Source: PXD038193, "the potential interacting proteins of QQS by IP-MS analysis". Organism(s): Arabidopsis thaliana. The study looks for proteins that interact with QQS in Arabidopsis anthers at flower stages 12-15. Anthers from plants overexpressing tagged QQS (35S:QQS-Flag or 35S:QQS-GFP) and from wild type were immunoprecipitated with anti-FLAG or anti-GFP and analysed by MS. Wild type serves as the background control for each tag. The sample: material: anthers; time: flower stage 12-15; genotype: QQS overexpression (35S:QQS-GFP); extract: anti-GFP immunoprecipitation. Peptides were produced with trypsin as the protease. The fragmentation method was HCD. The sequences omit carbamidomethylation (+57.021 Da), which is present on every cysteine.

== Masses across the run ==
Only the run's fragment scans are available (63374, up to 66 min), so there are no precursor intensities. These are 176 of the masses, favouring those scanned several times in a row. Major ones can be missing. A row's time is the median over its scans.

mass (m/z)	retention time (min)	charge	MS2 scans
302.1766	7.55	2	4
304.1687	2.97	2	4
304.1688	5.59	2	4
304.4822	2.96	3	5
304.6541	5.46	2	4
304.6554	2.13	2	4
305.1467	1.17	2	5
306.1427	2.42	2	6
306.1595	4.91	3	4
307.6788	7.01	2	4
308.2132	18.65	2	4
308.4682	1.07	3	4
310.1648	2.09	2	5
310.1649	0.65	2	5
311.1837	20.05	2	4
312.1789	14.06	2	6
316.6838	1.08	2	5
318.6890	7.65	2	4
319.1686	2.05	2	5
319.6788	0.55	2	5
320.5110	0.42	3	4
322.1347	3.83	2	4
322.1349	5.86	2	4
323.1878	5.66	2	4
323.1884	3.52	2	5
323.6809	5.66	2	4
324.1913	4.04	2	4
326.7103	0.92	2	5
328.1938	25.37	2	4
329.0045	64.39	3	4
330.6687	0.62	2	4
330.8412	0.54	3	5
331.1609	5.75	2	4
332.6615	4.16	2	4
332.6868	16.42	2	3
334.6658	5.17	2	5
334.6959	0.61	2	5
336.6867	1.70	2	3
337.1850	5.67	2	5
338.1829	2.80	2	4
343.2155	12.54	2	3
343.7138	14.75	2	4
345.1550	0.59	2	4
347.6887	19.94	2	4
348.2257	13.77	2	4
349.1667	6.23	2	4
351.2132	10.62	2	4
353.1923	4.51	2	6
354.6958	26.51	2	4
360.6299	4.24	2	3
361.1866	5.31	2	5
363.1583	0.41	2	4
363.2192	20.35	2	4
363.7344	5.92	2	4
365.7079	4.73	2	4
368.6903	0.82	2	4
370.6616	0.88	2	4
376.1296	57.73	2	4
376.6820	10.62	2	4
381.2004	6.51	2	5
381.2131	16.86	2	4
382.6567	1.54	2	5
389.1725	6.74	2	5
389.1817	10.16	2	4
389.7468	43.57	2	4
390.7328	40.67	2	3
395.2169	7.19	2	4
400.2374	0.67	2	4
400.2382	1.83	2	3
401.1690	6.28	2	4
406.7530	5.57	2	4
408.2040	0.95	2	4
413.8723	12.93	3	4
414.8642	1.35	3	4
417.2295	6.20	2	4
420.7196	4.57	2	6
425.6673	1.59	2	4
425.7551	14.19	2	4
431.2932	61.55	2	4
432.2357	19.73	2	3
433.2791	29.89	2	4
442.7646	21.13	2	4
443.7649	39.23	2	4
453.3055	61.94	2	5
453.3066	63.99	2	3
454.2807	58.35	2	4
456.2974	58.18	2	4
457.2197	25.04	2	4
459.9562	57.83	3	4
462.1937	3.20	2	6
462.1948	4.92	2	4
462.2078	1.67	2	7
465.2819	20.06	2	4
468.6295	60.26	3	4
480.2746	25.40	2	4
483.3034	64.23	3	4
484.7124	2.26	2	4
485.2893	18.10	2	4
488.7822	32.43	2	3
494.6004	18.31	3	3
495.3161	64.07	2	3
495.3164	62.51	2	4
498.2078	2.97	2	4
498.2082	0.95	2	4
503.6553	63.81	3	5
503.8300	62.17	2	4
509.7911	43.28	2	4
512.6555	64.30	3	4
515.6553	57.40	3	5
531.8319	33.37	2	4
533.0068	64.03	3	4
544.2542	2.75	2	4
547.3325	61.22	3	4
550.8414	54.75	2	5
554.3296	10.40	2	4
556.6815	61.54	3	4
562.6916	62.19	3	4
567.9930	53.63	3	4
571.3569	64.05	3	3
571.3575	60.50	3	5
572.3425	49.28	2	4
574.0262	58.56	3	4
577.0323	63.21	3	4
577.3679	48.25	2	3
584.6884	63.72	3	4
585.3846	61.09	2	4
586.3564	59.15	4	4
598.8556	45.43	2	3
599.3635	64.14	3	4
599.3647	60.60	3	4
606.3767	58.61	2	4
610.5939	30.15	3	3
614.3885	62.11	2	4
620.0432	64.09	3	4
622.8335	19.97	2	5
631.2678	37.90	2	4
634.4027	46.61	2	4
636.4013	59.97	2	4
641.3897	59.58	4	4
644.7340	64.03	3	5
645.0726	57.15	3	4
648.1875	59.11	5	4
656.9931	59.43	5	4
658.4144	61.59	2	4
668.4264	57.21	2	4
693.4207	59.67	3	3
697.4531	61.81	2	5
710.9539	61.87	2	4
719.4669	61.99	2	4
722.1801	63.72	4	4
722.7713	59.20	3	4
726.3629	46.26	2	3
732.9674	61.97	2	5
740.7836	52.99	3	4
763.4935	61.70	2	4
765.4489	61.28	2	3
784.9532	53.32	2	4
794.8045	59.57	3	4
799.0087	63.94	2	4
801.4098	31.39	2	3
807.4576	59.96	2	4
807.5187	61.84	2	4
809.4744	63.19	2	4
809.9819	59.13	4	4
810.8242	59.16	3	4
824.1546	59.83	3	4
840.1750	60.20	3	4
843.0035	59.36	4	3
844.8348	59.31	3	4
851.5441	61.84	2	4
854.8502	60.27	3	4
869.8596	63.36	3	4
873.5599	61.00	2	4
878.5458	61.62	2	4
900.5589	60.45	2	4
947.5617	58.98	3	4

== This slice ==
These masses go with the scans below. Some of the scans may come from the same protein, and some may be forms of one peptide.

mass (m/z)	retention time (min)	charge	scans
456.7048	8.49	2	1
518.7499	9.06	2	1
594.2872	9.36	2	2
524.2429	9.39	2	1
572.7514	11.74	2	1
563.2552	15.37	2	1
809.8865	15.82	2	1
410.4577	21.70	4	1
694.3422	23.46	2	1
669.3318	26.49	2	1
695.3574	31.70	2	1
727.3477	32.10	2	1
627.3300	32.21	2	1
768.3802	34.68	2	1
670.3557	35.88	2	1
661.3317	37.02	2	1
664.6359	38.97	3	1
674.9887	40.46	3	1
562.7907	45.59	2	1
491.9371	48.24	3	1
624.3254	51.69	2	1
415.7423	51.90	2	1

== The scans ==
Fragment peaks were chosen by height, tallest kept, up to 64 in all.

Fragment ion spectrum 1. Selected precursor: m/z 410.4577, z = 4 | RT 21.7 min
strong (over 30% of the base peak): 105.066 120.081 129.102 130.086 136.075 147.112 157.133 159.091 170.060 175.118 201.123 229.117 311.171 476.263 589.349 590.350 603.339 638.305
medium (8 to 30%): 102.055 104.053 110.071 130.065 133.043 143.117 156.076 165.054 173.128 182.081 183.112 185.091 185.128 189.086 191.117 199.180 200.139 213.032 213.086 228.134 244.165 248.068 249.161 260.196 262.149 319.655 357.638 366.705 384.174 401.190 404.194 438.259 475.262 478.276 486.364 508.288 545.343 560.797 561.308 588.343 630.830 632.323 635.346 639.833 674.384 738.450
Annotation:
ion	m/z
imm. M	104.053
imm. H	110.071
y1-H2O	129.102
y1-NH3	130.086
imm. C(cam)	133.043
y1	147.112
a2	173.128
b2-H2O	183.112
b2	201.123
y2	260.196
y7++	438.259
y4	486.364
y10++	560.797
y12-H2O++	630.830
y12++	639.833
y6	738.450
Candidate: LSCGTGGMHHDLLLK
Estimated confidence: 0.99

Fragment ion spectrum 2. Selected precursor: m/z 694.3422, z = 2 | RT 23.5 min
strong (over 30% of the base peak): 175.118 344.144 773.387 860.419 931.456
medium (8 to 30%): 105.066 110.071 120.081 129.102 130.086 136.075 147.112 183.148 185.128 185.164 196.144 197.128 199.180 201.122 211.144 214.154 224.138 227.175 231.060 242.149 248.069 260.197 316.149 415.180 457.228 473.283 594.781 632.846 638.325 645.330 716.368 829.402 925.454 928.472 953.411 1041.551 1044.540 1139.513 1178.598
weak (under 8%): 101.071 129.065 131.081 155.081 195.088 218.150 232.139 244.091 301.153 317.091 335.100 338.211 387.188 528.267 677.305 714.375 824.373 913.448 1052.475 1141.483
Annotation:
ion	m/z
int GA-CO	101.071
int GA	129.065
y1	175.118
int IA	185.128
int II-CO	199.180
int II	227.175
b2	231.060
int AGD	244.091
a3	316.149
b3	344.144
b4	457.228
y4	473.283
b5	528.267
y6	645.330
y7	716.368
y8	773.387
y9	860.419
y10-H2O	913.448
y10	931.456
y11	1044.540
Candidate: DDIIASGAGDNAIR
Estimated confidence: 0.99
Further peaks fit a co-eluting peptide: SCSVEQNFEMR (2+), giving b2 248.069, b3 335.100, y6 824.373, y7 953.411, y8 1052.475, y9 1139.513

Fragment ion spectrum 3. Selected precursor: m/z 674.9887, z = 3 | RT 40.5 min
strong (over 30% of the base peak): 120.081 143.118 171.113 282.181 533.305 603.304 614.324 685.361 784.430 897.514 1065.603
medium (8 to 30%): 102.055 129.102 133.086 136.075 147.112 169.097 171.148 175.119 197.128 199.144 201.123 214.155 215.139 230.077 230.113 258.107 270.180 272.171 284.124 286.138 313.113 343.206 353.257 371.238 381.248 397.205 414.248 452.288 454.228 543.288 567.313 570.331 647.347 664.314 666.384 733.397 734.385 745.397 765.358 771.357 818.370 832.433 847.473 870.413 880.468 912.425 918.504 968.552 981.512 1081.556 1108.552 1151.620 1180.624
Annotation:
ion	m/z
a1	102.055
imm. F	120.081
y1-H2O	129.102
y1	147.112
a2	215.139
y11++	603.304
y6	664.314
y7	765.358
b7	818.370
y8	912.425
y10	1108.552
Candidate: EIEQFGNPPVFTAEDTTK
Estimated confidence: 0.90
Further peaks fit a co-eluting peptide: GLDPALVAAEAAPR (2+), giving b2 171.113, y1 175.119, y2 272.171, b3 286.138, y3 343.206, y4 414.248, b5 454.228, y5 543.288, b6 567.313, y6 614.324, b7 666.384, y7 685.361, y8 784.430, y9 897.514, y10 968.552, y11 1065.603, y12 1180.624

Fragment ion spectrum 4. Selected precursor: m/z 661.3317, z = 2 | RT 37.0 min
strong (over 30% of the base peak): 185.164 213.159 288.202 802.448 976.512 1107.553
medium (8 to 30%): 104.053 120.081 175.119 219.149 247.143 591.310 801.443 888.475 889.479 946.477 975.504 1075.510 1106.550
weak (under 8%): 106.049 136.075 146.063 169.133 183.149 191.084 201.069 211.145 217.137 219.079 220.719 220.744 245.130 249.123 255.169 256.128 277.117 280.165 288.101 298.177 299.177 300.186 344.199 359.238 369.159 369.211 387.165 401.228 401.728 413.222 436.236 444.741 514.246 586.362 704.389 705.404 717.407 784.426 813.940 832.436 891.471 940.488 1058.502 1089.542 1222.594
Annotation:
ion	m/z
imm. M	104.053
imm. F	120.081
y1	175.119
a2	219.149
b2	247.143
y2	288.202
y3	359.238
y5	586.362
y6	717.407
y7	832.436
y8	946.477
y9-NH3	1058.502
y9	1075.510
y10	1222.594
Candidate: VFENDMNIALR
Estimated confidence: 0.99
Further peaks fit a co-eluting peptide: VIMSSPLSTDLR (2+), giving b2 213.159, b3 344.199, y5 591.310, y6 704.389, y7 801.443, y8 888.475, y9 975.504, y10 1106.550

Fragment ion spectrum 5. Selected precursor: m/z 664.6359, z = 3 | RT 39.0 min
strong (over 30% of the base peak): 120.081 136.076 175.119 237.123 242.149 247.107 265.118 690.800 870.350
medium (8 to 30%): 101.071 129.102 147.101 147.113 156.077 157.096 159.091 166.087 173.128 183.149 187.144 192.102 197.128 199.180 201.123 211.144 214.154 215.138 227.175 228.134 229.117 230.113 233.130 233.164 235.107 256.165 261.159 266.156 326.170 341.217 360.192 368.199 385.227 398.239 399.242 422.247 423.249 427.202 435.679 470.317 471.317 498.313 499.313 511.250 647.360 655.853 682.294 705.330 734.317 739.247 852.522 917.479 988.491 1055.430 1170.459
Annotation:
ion	m/z
imm. Q	101.071
imm. F	120.081
imm. Y	136.076
y1	175.119
a2	237.123
b2-H2O	247.107
b2	265.118
int PLD	326.170
b3-H2O	360.192
y3	427.202
y7++	435.679
int PLDGQ	511.250
y12-NH3++	682.294
y12++	690.800
y13++	734.317
y7	870.350
y9	1055.430
y10	1170.459
Candidate: YTIFSPLDGQPCADHDR
Estimated confidence: 0.99

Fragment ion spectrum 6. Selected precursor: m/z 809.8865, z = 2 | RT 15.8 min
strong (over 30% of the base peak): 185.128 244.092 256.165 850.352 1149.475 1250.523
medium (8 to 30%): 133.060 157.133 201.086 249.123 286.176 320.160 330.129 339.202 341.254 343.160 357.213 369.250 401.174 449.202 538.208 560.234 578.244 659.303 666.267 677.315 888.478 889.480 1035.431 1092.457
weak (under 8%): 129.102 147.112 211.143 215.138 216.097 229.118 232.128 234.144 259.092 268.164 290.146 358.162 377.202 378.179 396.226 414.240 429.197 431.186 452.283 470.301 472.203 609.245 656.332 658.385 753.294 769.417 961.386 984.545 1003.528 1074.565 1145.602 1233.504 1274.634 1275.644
Annotation:
ion	m/z
y1-H2O	129.102
y1	147.112
a2	157.133
b2	185.128
int IT	215.138
int TGG	216.097
b3	256.165
int AIT-H2O	268.164
int AIT	286.176
a4	341.254
int AAIT	357.213
b4	369.250
y3	378.179
b5-H2O	452.283
b5	470.301
y4	538.208
y5	609.245
y6	666.267
y7	753.294
b9	769.417
y8	850.352
y9-NH3	961.386
y10	1035.431
y11	1092.457
y12	1149.475
y13-NH3	1233.504
y13	1250.523
Candidate: LAAITGGGQPSGACCAK
Estimated confidence: 0.99

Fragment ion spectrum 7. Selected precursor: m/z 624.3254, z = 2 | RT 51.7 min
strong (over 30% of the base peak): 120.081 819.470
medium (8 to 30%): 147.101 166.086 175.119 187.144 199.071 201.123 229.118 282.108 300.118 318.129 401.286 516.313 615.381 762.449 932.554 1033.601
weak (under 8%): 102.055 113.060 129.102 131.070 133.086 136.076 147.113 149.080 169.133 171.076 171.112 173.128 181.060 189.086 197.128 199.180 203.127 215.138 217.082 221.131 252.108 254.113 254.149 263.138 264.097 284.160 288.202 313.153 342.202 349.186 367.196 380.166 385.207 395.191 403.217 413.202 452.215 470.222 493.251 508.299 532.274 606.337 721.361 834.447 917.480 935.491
Annotation:
ion	m/z
imm. F	120.081
y1	166.086
a2	201.123
b2	229.118
y2	313.153
b3	342.202
b6	721.361
b7	834.447
b8-H2O	917.480
b8	935.491
Candidate: DLIQNHLTFF
Estimated confidence: 0.80
Alternative assignments: anything else (confidence 0.20)

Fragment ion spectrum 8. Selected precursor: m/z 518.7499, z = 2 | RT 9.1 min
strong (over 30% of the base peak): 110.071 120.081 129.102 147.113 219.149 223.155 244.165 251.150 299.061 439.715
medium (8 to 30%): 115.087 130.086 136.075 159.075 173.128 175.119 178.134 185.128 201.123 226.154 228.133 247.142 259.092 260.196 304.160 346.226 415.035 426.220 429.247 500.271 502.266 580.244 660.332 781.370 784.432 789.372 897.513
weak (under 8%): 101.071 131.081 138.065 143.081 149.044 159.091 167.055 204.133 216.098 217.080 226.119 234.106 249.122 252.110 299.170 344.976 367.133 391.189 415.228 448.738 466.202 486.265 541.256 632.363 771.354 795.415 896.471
Annotation:
ion	m/z
y1-H2O	129.102
y1-NH3	130.086
a2	131.081
imm. Y	136.075
y1	147.113
b2	159.075
a3	228.133
y7++	391.189
y8++	439.715
b6	541.256
y7	781.370
Candidate: TGPPSTYADK
Estimated confidence: 0.90
Further peaks fit a co-eluting peptide: HIANLAGNPK (2+), giving y2 244.165, b2 251.150, y4 415.228, y5 486.265, y8 784.432, y9 897.513

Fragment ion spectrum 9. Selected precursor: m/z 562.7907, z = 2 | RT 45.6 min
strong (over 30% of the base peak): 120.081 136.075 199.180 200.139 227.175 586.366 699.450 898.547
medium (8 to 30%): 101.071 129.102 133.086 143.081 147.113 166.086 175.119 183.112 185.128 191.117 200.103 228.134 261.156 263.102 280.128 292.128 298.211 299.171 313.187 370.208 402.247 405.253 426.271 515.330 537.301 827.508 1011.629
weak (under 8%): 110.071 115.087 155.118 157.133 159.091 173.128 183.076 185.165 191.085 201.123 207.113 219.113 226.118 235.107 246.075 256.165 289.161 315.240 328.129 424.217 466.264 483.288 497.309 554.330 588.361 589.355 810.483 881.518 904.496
Annotation:
ion	m/z
imm. Q	101.071
a2	115.087
imm. F	120.081
imm. Y	136.075
b2	143.081
y1	166.086
b3	256.165
y2-NH3	263.102
y2	280.128
b4	370.208
b5-NH3	466.264
b5	483.288
b6-NH3	537.301
b6	554.330
Candidate: AALNLAYQNF
Estimated confidence: 0.90

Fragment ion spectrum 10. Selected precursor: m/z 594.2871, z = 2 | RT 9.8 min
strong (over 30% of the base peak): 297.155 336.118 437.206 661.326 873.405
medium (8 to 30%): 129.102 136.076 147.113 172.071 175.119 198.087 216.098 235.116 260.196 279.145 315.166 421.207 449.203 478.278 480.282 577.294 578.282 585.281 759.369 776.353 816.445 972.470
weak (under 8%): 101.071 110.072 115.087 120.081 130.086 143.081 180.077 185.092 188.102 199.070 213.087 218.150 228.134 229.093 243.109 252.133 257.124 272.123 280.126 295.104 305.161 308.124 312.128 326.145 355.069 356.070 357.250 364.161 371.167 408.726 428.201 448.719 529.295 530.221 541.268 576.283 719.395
Annotation:
ion	m/z
a1	101.071
y1	175.119
int PD-CO	185.092
a2	188.102
b2-H2O	198.087
b2-NH3	199.070
int PD	213.087
b2	216.098
b3-H2O	297.155
b3	315.166
y8-H2O++	428.201
y8++	437.206
precursor-H2O++	585.281
y6	661.326
y7	776.353
y8	873.405
y9	972.470
Candidate: QSVPDGSNVER
Estimated confidence: 0.99

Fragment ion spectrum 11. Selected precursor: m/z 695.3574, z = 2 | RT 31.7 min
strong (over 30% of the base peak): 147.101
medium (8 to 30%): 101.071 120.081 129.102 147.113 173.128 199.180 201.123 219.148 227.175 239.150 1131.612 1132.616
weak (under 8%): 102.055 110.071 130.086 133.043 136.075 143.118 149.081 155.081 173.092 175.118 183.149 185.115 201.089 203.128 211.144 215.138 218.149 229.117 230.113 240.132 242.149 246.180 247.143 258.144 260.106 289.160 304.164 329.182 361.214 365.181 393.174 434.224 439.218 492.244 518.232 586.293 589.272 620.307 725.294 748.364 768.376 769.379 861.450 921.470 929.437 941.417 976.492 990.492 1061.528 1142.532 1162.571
Annotation:
ion	m/z
imm. Q	101.071
imm. E	102.055
y1-H2O	129.102
y1-NH3	130.086
y1	147.113
a2	173.128
b2	201.123
y2	246.180
b3	329.182
y10-H2O++	586.293
y5	620.307
y6	748.364
y7	861.450
y8	990.492
y9	1061.528
Candidate: SLQAELQMQDVK
Estimated confidence: 0.99

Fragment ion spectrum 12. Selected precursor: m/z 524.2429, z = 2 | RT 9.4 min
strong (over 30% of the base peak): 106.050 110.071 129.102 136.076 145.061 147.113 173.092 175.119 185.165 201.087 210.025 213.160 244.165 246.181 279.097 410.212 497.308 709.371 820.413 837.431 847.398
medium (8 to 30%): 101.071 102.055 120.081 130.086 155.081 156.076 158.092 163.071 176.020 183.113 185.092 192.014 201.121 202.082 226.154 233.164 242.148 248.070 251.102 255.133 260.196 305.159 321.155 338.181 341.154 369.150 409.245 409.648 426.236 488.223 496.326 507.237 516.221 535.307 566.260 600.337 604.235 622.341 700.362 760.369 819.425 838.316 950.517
Annotation:
ion	m/z
imm. E	102.055
y1-H2O	129.102
y1-NH3	130.086
y1	147.113
a2	173.092
b2	201.087
y2-H2O	226.154
y2	244.165
y5	600.337
y6	760.369
y7	847.398
Candidate: AESCENLPK
Estimated confidence: 0.99

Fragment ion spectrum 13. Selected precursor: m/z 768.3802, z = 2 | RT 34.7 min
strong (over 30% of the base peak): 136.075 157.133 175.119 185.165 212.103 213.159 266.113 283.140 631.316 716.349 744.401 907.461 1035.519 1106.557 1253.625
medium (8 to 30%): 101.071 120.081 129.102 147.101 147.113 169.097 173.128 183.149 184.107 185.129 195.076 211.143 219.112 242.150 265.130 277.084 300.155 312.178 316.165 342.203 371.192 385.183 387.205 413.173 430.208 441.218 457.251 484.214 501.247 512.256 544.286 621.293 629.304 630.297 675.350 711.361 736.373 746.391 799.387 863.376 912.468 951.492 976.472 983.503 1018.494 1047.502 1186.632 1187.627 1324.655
Annotation:
ion	m/z
imm. Q	101.071
imm. F	120.081
imm. Y	136.075
int PA	169.097
y1	175.119
a2	184.107
b2-NH3	195.076
b2	212.103
int AF	219.112
b3-H2O	265.130
b3-NH3	266.113
b3	283.140
int PAF	316.165
int PAFA	387.205
b4	430.208
y4	457.251
b5-NH3	484.214
b5	501.247
y5	544.286
b6	629.304
y6	631.316
y13++	711.361
y7	744.401
y8	907.461
y9-NH3	1018.494
y9	1035.519
y10	1106.557
y11	1253.625
y12	1324.655
Candidate: NPAFAQYISSPNAR
Estimated confidence: 0.99

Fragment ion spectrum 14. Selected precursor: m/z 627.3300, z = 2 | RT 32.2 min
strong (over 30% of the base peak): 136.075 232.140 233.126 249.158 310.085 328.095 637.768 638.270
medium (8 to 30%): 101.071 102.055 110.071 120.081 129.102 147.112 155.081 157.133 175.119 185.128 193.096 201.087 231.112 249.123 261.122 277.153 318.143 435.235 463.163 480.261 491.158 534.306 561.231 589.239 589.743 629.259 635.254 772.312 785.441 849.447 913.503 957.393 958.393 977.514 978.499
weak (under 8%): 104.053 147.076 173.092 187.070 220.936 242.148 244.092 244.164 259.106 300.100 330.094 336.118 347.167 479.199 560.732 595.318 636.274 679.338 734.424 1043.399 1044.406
Annotation:
ion	m/z
imm. Q	101.071
imm. M	104.053
imm. Y	136.075
y1	175.119
a2	249.158
b2	277.153
y3	435.235
y8-H2O++	480.261
y4	534.306
y6	734.424
y7	849.447
y8-CH4SO	913.503
y8	977.514
Candidate: YLQDSIVLM(+15.99)R
Estimated confidence: 0.99

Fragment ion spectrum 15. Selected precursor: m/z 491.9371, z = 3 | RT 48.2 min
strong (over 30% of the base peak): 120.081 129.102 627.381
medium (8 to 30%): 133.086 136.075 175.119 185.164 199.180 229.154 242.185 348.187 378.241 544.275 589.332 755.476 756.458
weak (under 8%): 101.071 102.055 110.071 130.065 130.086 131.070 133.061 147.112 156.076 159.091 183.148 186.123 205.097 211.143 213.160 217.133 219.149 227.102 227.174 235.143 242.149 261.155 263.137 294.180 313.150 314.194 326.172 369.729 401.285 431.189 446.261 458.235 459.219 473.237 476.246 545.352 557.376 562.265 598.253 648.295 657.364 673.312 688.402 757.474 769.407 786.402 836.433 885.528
Annotation:
ion	m/z
imm. Q	101.071
imm. E	102.055
imm. F	120.081
y1-H2O	129.102
y1-NH3	130.086
y1	147.112
a2	183.148
b2	211.143
y2	261.155
y3	348.187
y4-H2O	458.235
y4-NH3	459.219
y4	476.246
b5	544.275
y5	589.332
b6	657.364
y6	688.402
b7	786.402
Candidate: LPFGEIEVLQSNK
Estimated confidence: 0.99

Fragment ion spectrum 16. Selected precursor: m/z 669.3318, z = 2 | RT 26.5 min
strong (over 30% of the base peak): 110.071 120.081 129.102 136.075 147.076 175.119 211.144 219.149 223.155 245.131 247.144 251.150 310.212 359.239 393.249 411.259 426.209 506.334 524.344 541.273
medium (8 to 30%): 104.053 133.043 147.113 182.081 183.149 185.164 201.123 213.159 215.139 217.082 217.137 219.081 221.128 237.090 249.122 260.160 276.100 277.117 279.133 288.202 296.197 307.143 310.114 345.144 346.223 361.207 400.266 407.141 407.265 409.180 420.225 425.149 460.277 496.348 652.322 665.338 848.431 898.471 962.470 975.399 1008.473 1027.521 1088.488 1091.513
Against scan 4, this peptide measures about 16.00 Da heavier. Recurring here: scan 4's b2, y1, y2 and y3. Shifted by that mass: scan 4's y7 to 848.431, y8 to 962.470, y9 to 1091.513.
Annotation:
ion	m/z
imm. M	104.053
imm. F	120.081
y1	175.119
a2	219.149
b2	247.144
y2	288.202
y3	359.239
y7	848.431
y8-CH4SO	898.471
y8	962.470
y9-CH4SO	1027.521
y9	1091.513
Candidate: VFENDM(+15.99)NIALR
Estimated confidence: 0.99

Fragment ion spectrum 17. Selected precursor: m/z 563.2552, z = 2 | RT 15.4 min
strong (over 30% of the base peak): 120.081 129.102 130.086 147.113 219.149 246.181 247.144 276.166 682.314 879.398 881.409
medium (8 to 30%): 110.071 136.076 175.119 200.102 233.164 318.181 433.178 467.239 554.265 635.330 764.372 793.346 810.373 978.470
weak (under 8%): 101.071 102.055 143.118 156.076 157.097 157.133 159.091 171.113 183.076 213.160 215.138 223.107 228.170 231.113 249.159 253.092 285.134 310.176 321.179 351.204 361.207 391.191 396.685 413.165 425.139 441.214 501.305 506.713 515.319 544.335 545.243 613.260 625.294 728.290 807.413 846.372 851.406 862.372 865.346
Annotation:
ion	m/z
imm. H	110.071
imm. F	120.081
y1-H2O	129.102
y1-NH3	130.086
imm. Y	136.076
y1	147.113
a2	233.164
y2	310.176
int HDGD	425.139
y7++	433.178
y3	441.214
y8++	506.713
y5	613.260
y6	728.290
y7	865.346
Candidate: IFHDGDMYK
Estimated confidence: 0.99

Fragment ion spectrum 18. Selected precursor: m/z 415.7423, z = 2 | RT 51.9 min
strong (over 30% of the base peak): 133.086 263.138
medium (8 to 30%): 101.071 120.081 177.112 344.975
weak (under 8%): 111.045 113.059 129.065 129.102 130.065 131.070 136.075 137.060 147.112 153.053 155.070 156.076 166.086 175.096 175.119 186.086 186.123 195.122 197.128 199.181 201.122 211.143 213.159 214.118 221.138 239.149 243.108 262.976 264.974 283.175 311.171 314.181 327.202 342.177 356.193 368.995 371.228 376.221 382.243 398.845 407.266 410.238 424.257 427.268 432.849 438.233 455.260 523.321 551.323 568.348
Annotation:
ion	m/z
a2	101.071
imm. F	120.081
b2	129.065
y1	166.086
b3	243.108
y2	263.138
a4	314.181
int NVL	327.202
b4	342.177
y3	376.221
a5	427.268
b5-NH3	438.233
b5	455.260
b6	568.348
Candidate: GANVLLPF
Estimated confidence: 0.98

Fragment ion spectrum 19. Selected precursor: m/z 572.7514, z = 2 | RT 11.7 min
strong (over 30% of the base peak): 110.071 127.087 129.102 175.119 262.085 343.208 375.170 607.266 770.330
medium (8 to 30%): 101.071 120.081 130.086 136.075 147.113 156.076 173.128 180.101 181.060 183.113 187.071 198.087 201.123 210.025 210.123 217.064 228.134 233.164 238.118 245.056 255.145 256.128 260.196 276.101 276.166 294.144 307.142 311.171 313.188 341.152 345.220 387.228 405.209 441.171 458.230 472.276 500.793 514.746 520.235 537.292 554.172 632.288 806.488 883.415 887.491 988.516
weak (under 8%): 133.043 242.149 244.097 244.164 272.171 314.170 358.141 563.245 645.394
Annotation:
ion	m/z
imm. Y	136.075
y1	175.119
b2-CH4SO	198.087
b2-NH3	245.056
b2	262.085
y2	276.166
b3-CH4SO	311.171
b3-NH3	358.141
b3	375.170
y3	405.209
y4	520.235
y5	607.266
y6	770.330
y7	883.415
Candidate: M(+15.99)NLYSDETR
Estimated confidence: 0.99

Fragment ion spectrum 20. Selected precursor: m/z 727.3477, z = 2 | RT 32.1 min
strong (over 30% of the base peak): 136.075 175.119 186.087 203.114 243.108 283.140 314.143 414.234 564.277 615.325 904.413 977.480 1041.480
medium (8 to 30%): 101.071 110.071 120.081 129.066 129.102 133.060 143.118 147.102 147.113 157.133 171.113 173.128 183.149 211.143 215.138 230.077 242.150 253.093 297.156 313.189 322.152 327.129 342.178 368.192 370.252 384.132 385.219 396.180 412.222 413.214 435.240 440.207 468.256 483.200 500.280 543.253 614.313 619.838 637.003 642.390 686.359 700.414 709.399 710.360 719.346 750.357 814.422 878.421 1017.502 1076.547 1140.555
Annotation:
ion	m/z
a2	101.071
b2	129.066
imm. Y	136.075
y1	175.119
b3	186.087
int GGQ	243.108
b4	314.143
y2	322.152
int GGQV	342.178
a5	385.219
b5-NH3	396.180
b5	413.214
y3	435.240
y4-CH4SO	500.280
y4	564.277
y5-CH4SO	686.359
y5	750.357
y6-CH4SO	814.422
y6	878.421
y7-CH4SO	977.480
y7	1041.480
y8-CH4SO	1076.547
y8	1140.555
Candidate: AGGQVYQWEIM(+15.99)R
Estimated confidence: 0.99

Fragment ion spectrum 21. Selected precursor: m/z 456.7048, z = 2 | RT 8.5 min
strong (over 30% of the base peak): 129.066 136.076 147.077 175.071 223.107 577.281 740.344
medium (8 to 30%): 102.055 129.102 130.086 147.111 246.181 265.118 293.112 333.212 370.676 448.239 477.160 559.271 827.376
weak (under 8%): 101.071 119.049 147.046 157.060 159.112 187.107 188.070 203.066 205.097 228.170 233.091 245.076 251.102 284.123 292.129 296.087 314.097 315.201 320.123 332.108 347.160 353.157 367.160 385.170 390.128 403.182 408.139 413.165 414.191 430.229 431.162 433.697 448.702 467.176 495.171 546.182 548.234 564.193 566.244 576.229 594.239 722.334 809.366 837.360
Annotation: none made
Candidate: not identified

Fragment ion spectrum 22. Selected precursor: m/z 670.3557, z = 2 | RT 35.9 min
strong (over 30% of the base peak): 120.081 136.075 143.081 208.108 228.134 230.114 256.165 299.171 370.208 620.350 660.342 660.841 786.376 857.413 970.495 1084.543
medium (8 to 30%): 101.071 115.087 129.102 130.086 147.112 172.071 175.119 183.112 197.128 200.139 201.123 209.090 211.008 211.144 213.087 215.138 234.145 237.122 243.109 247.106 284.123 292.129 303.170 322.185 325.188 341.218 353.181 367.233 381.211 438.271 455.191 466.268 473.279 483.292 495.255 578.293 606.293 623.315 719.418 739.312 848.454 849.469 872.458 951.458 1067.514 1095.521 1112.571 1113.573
Relative to scan 9, this peptide measures about 215.13 Da heavier. The peaks in common include scan 9's b2, b3, b4 and b5. Moved by the same mass: that scan's y1 to 381.211 (y3 here), y2 to 495.255 (y4 here).
Annotation:
ion	m/z
imm. Q	101.071
a2	115.087
imm. F	120.081
y1-H2O	129.102
y1-NH3	130.086
imm. Y	136.075
b2	143.081
y1	147.112
int LN-CO	200.139
int LN	228.134
y2	234.145
int QN	243.109
b3	256.165
int YQ	292.129
int ALN	299.171
int LNL	341.218
b4-NH3	353.181
b4	370.208
y3	381.211
b5-NH3	466.268
b5	483.292
y4	495.255
y5-NH3	606.293
y5	623.315
y6	786.376
y7	857.413
y8	970.495
y9-NH3	1067.514
y9	1084.543
Candidate: AALNLAYQNFSK
Estimated confidence: 0.99

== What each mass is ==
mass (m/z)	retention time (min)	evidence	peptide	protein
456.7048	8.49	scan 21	unknown	-
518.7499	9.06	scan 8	TGPPSTYADK	At1g09620
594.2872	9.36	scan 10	QSVPDGSNVER	NIG (A0A178V2M7)
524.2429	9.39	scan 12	AESCENLPK	At1g09620
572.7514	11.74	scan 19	M(+15.99)NLYSDETR	At1g09620
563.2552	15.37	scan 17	IFHDGDMYK	At1g09620
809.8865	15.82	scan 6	LAAITGGGQPSGACCAK	At1g66850 (Q9C9N7)
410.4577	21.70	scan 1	LSCGTGGMHHDLLLK	At1g09620
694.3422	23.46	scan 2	DDIIASGAGDNAIR	CIA1
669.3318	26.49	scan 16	VFENDM(+15.99)NIALR	At1g09620
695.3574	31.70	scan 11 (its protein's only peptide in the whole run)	SLQAELQMQDVK	NOL (rests on one peptide)
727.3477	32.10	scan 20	AGGQVYQWEIM(+15.99)R	At1g09620
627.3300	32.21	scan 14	YLQDSIVLM(+15.99)R	At1g09620
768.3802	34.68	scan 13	NPAFAQYISSPNAR	At1g66850 (Q9C9N7)
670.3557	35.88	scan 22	AALNLAYQNFSK	At1g09620
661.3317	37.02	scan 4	VFENDMNIALR	At1g09620
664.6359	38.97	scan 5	YTIFSPLDGQPCADHDR	At1g09620
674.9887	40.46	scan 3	EIEQFGNPPVFTAEDTTK	At1g09620
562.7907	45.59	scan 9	AALNLAYQNF	At1g09620
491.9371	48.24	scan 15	LPFGEIEVLQSNK	At1g09620
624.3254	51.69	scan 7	DLIQNHLTFF (uncertain)	At1g09620, if the peptide is right
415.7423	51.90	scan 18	GANVLLPF	At1g09620

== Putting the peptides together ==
- Scans 1, 3, 4, 5, 8, 9, 12, 14, 15, 16, 17, 18, 19, 20 and 22: 14 peptides of Leucine--tRNA ligase, cytoplasmic (At1g09620, F4I116). These scans cover residues 33-41, 81-88, 107-124, 155-166, 241-257, 334-345, 553-561, 612-620, 785-805, 836-850, 902-911 and 1022-1034 of its 1091 residues. Scan 7 may belong here too.
- Scans 6 and 13: 2 peptides of At1g66850 (At1g66850, Q9C9N7). These scans cover residues 46-62 and 76-89 of its 102 residues.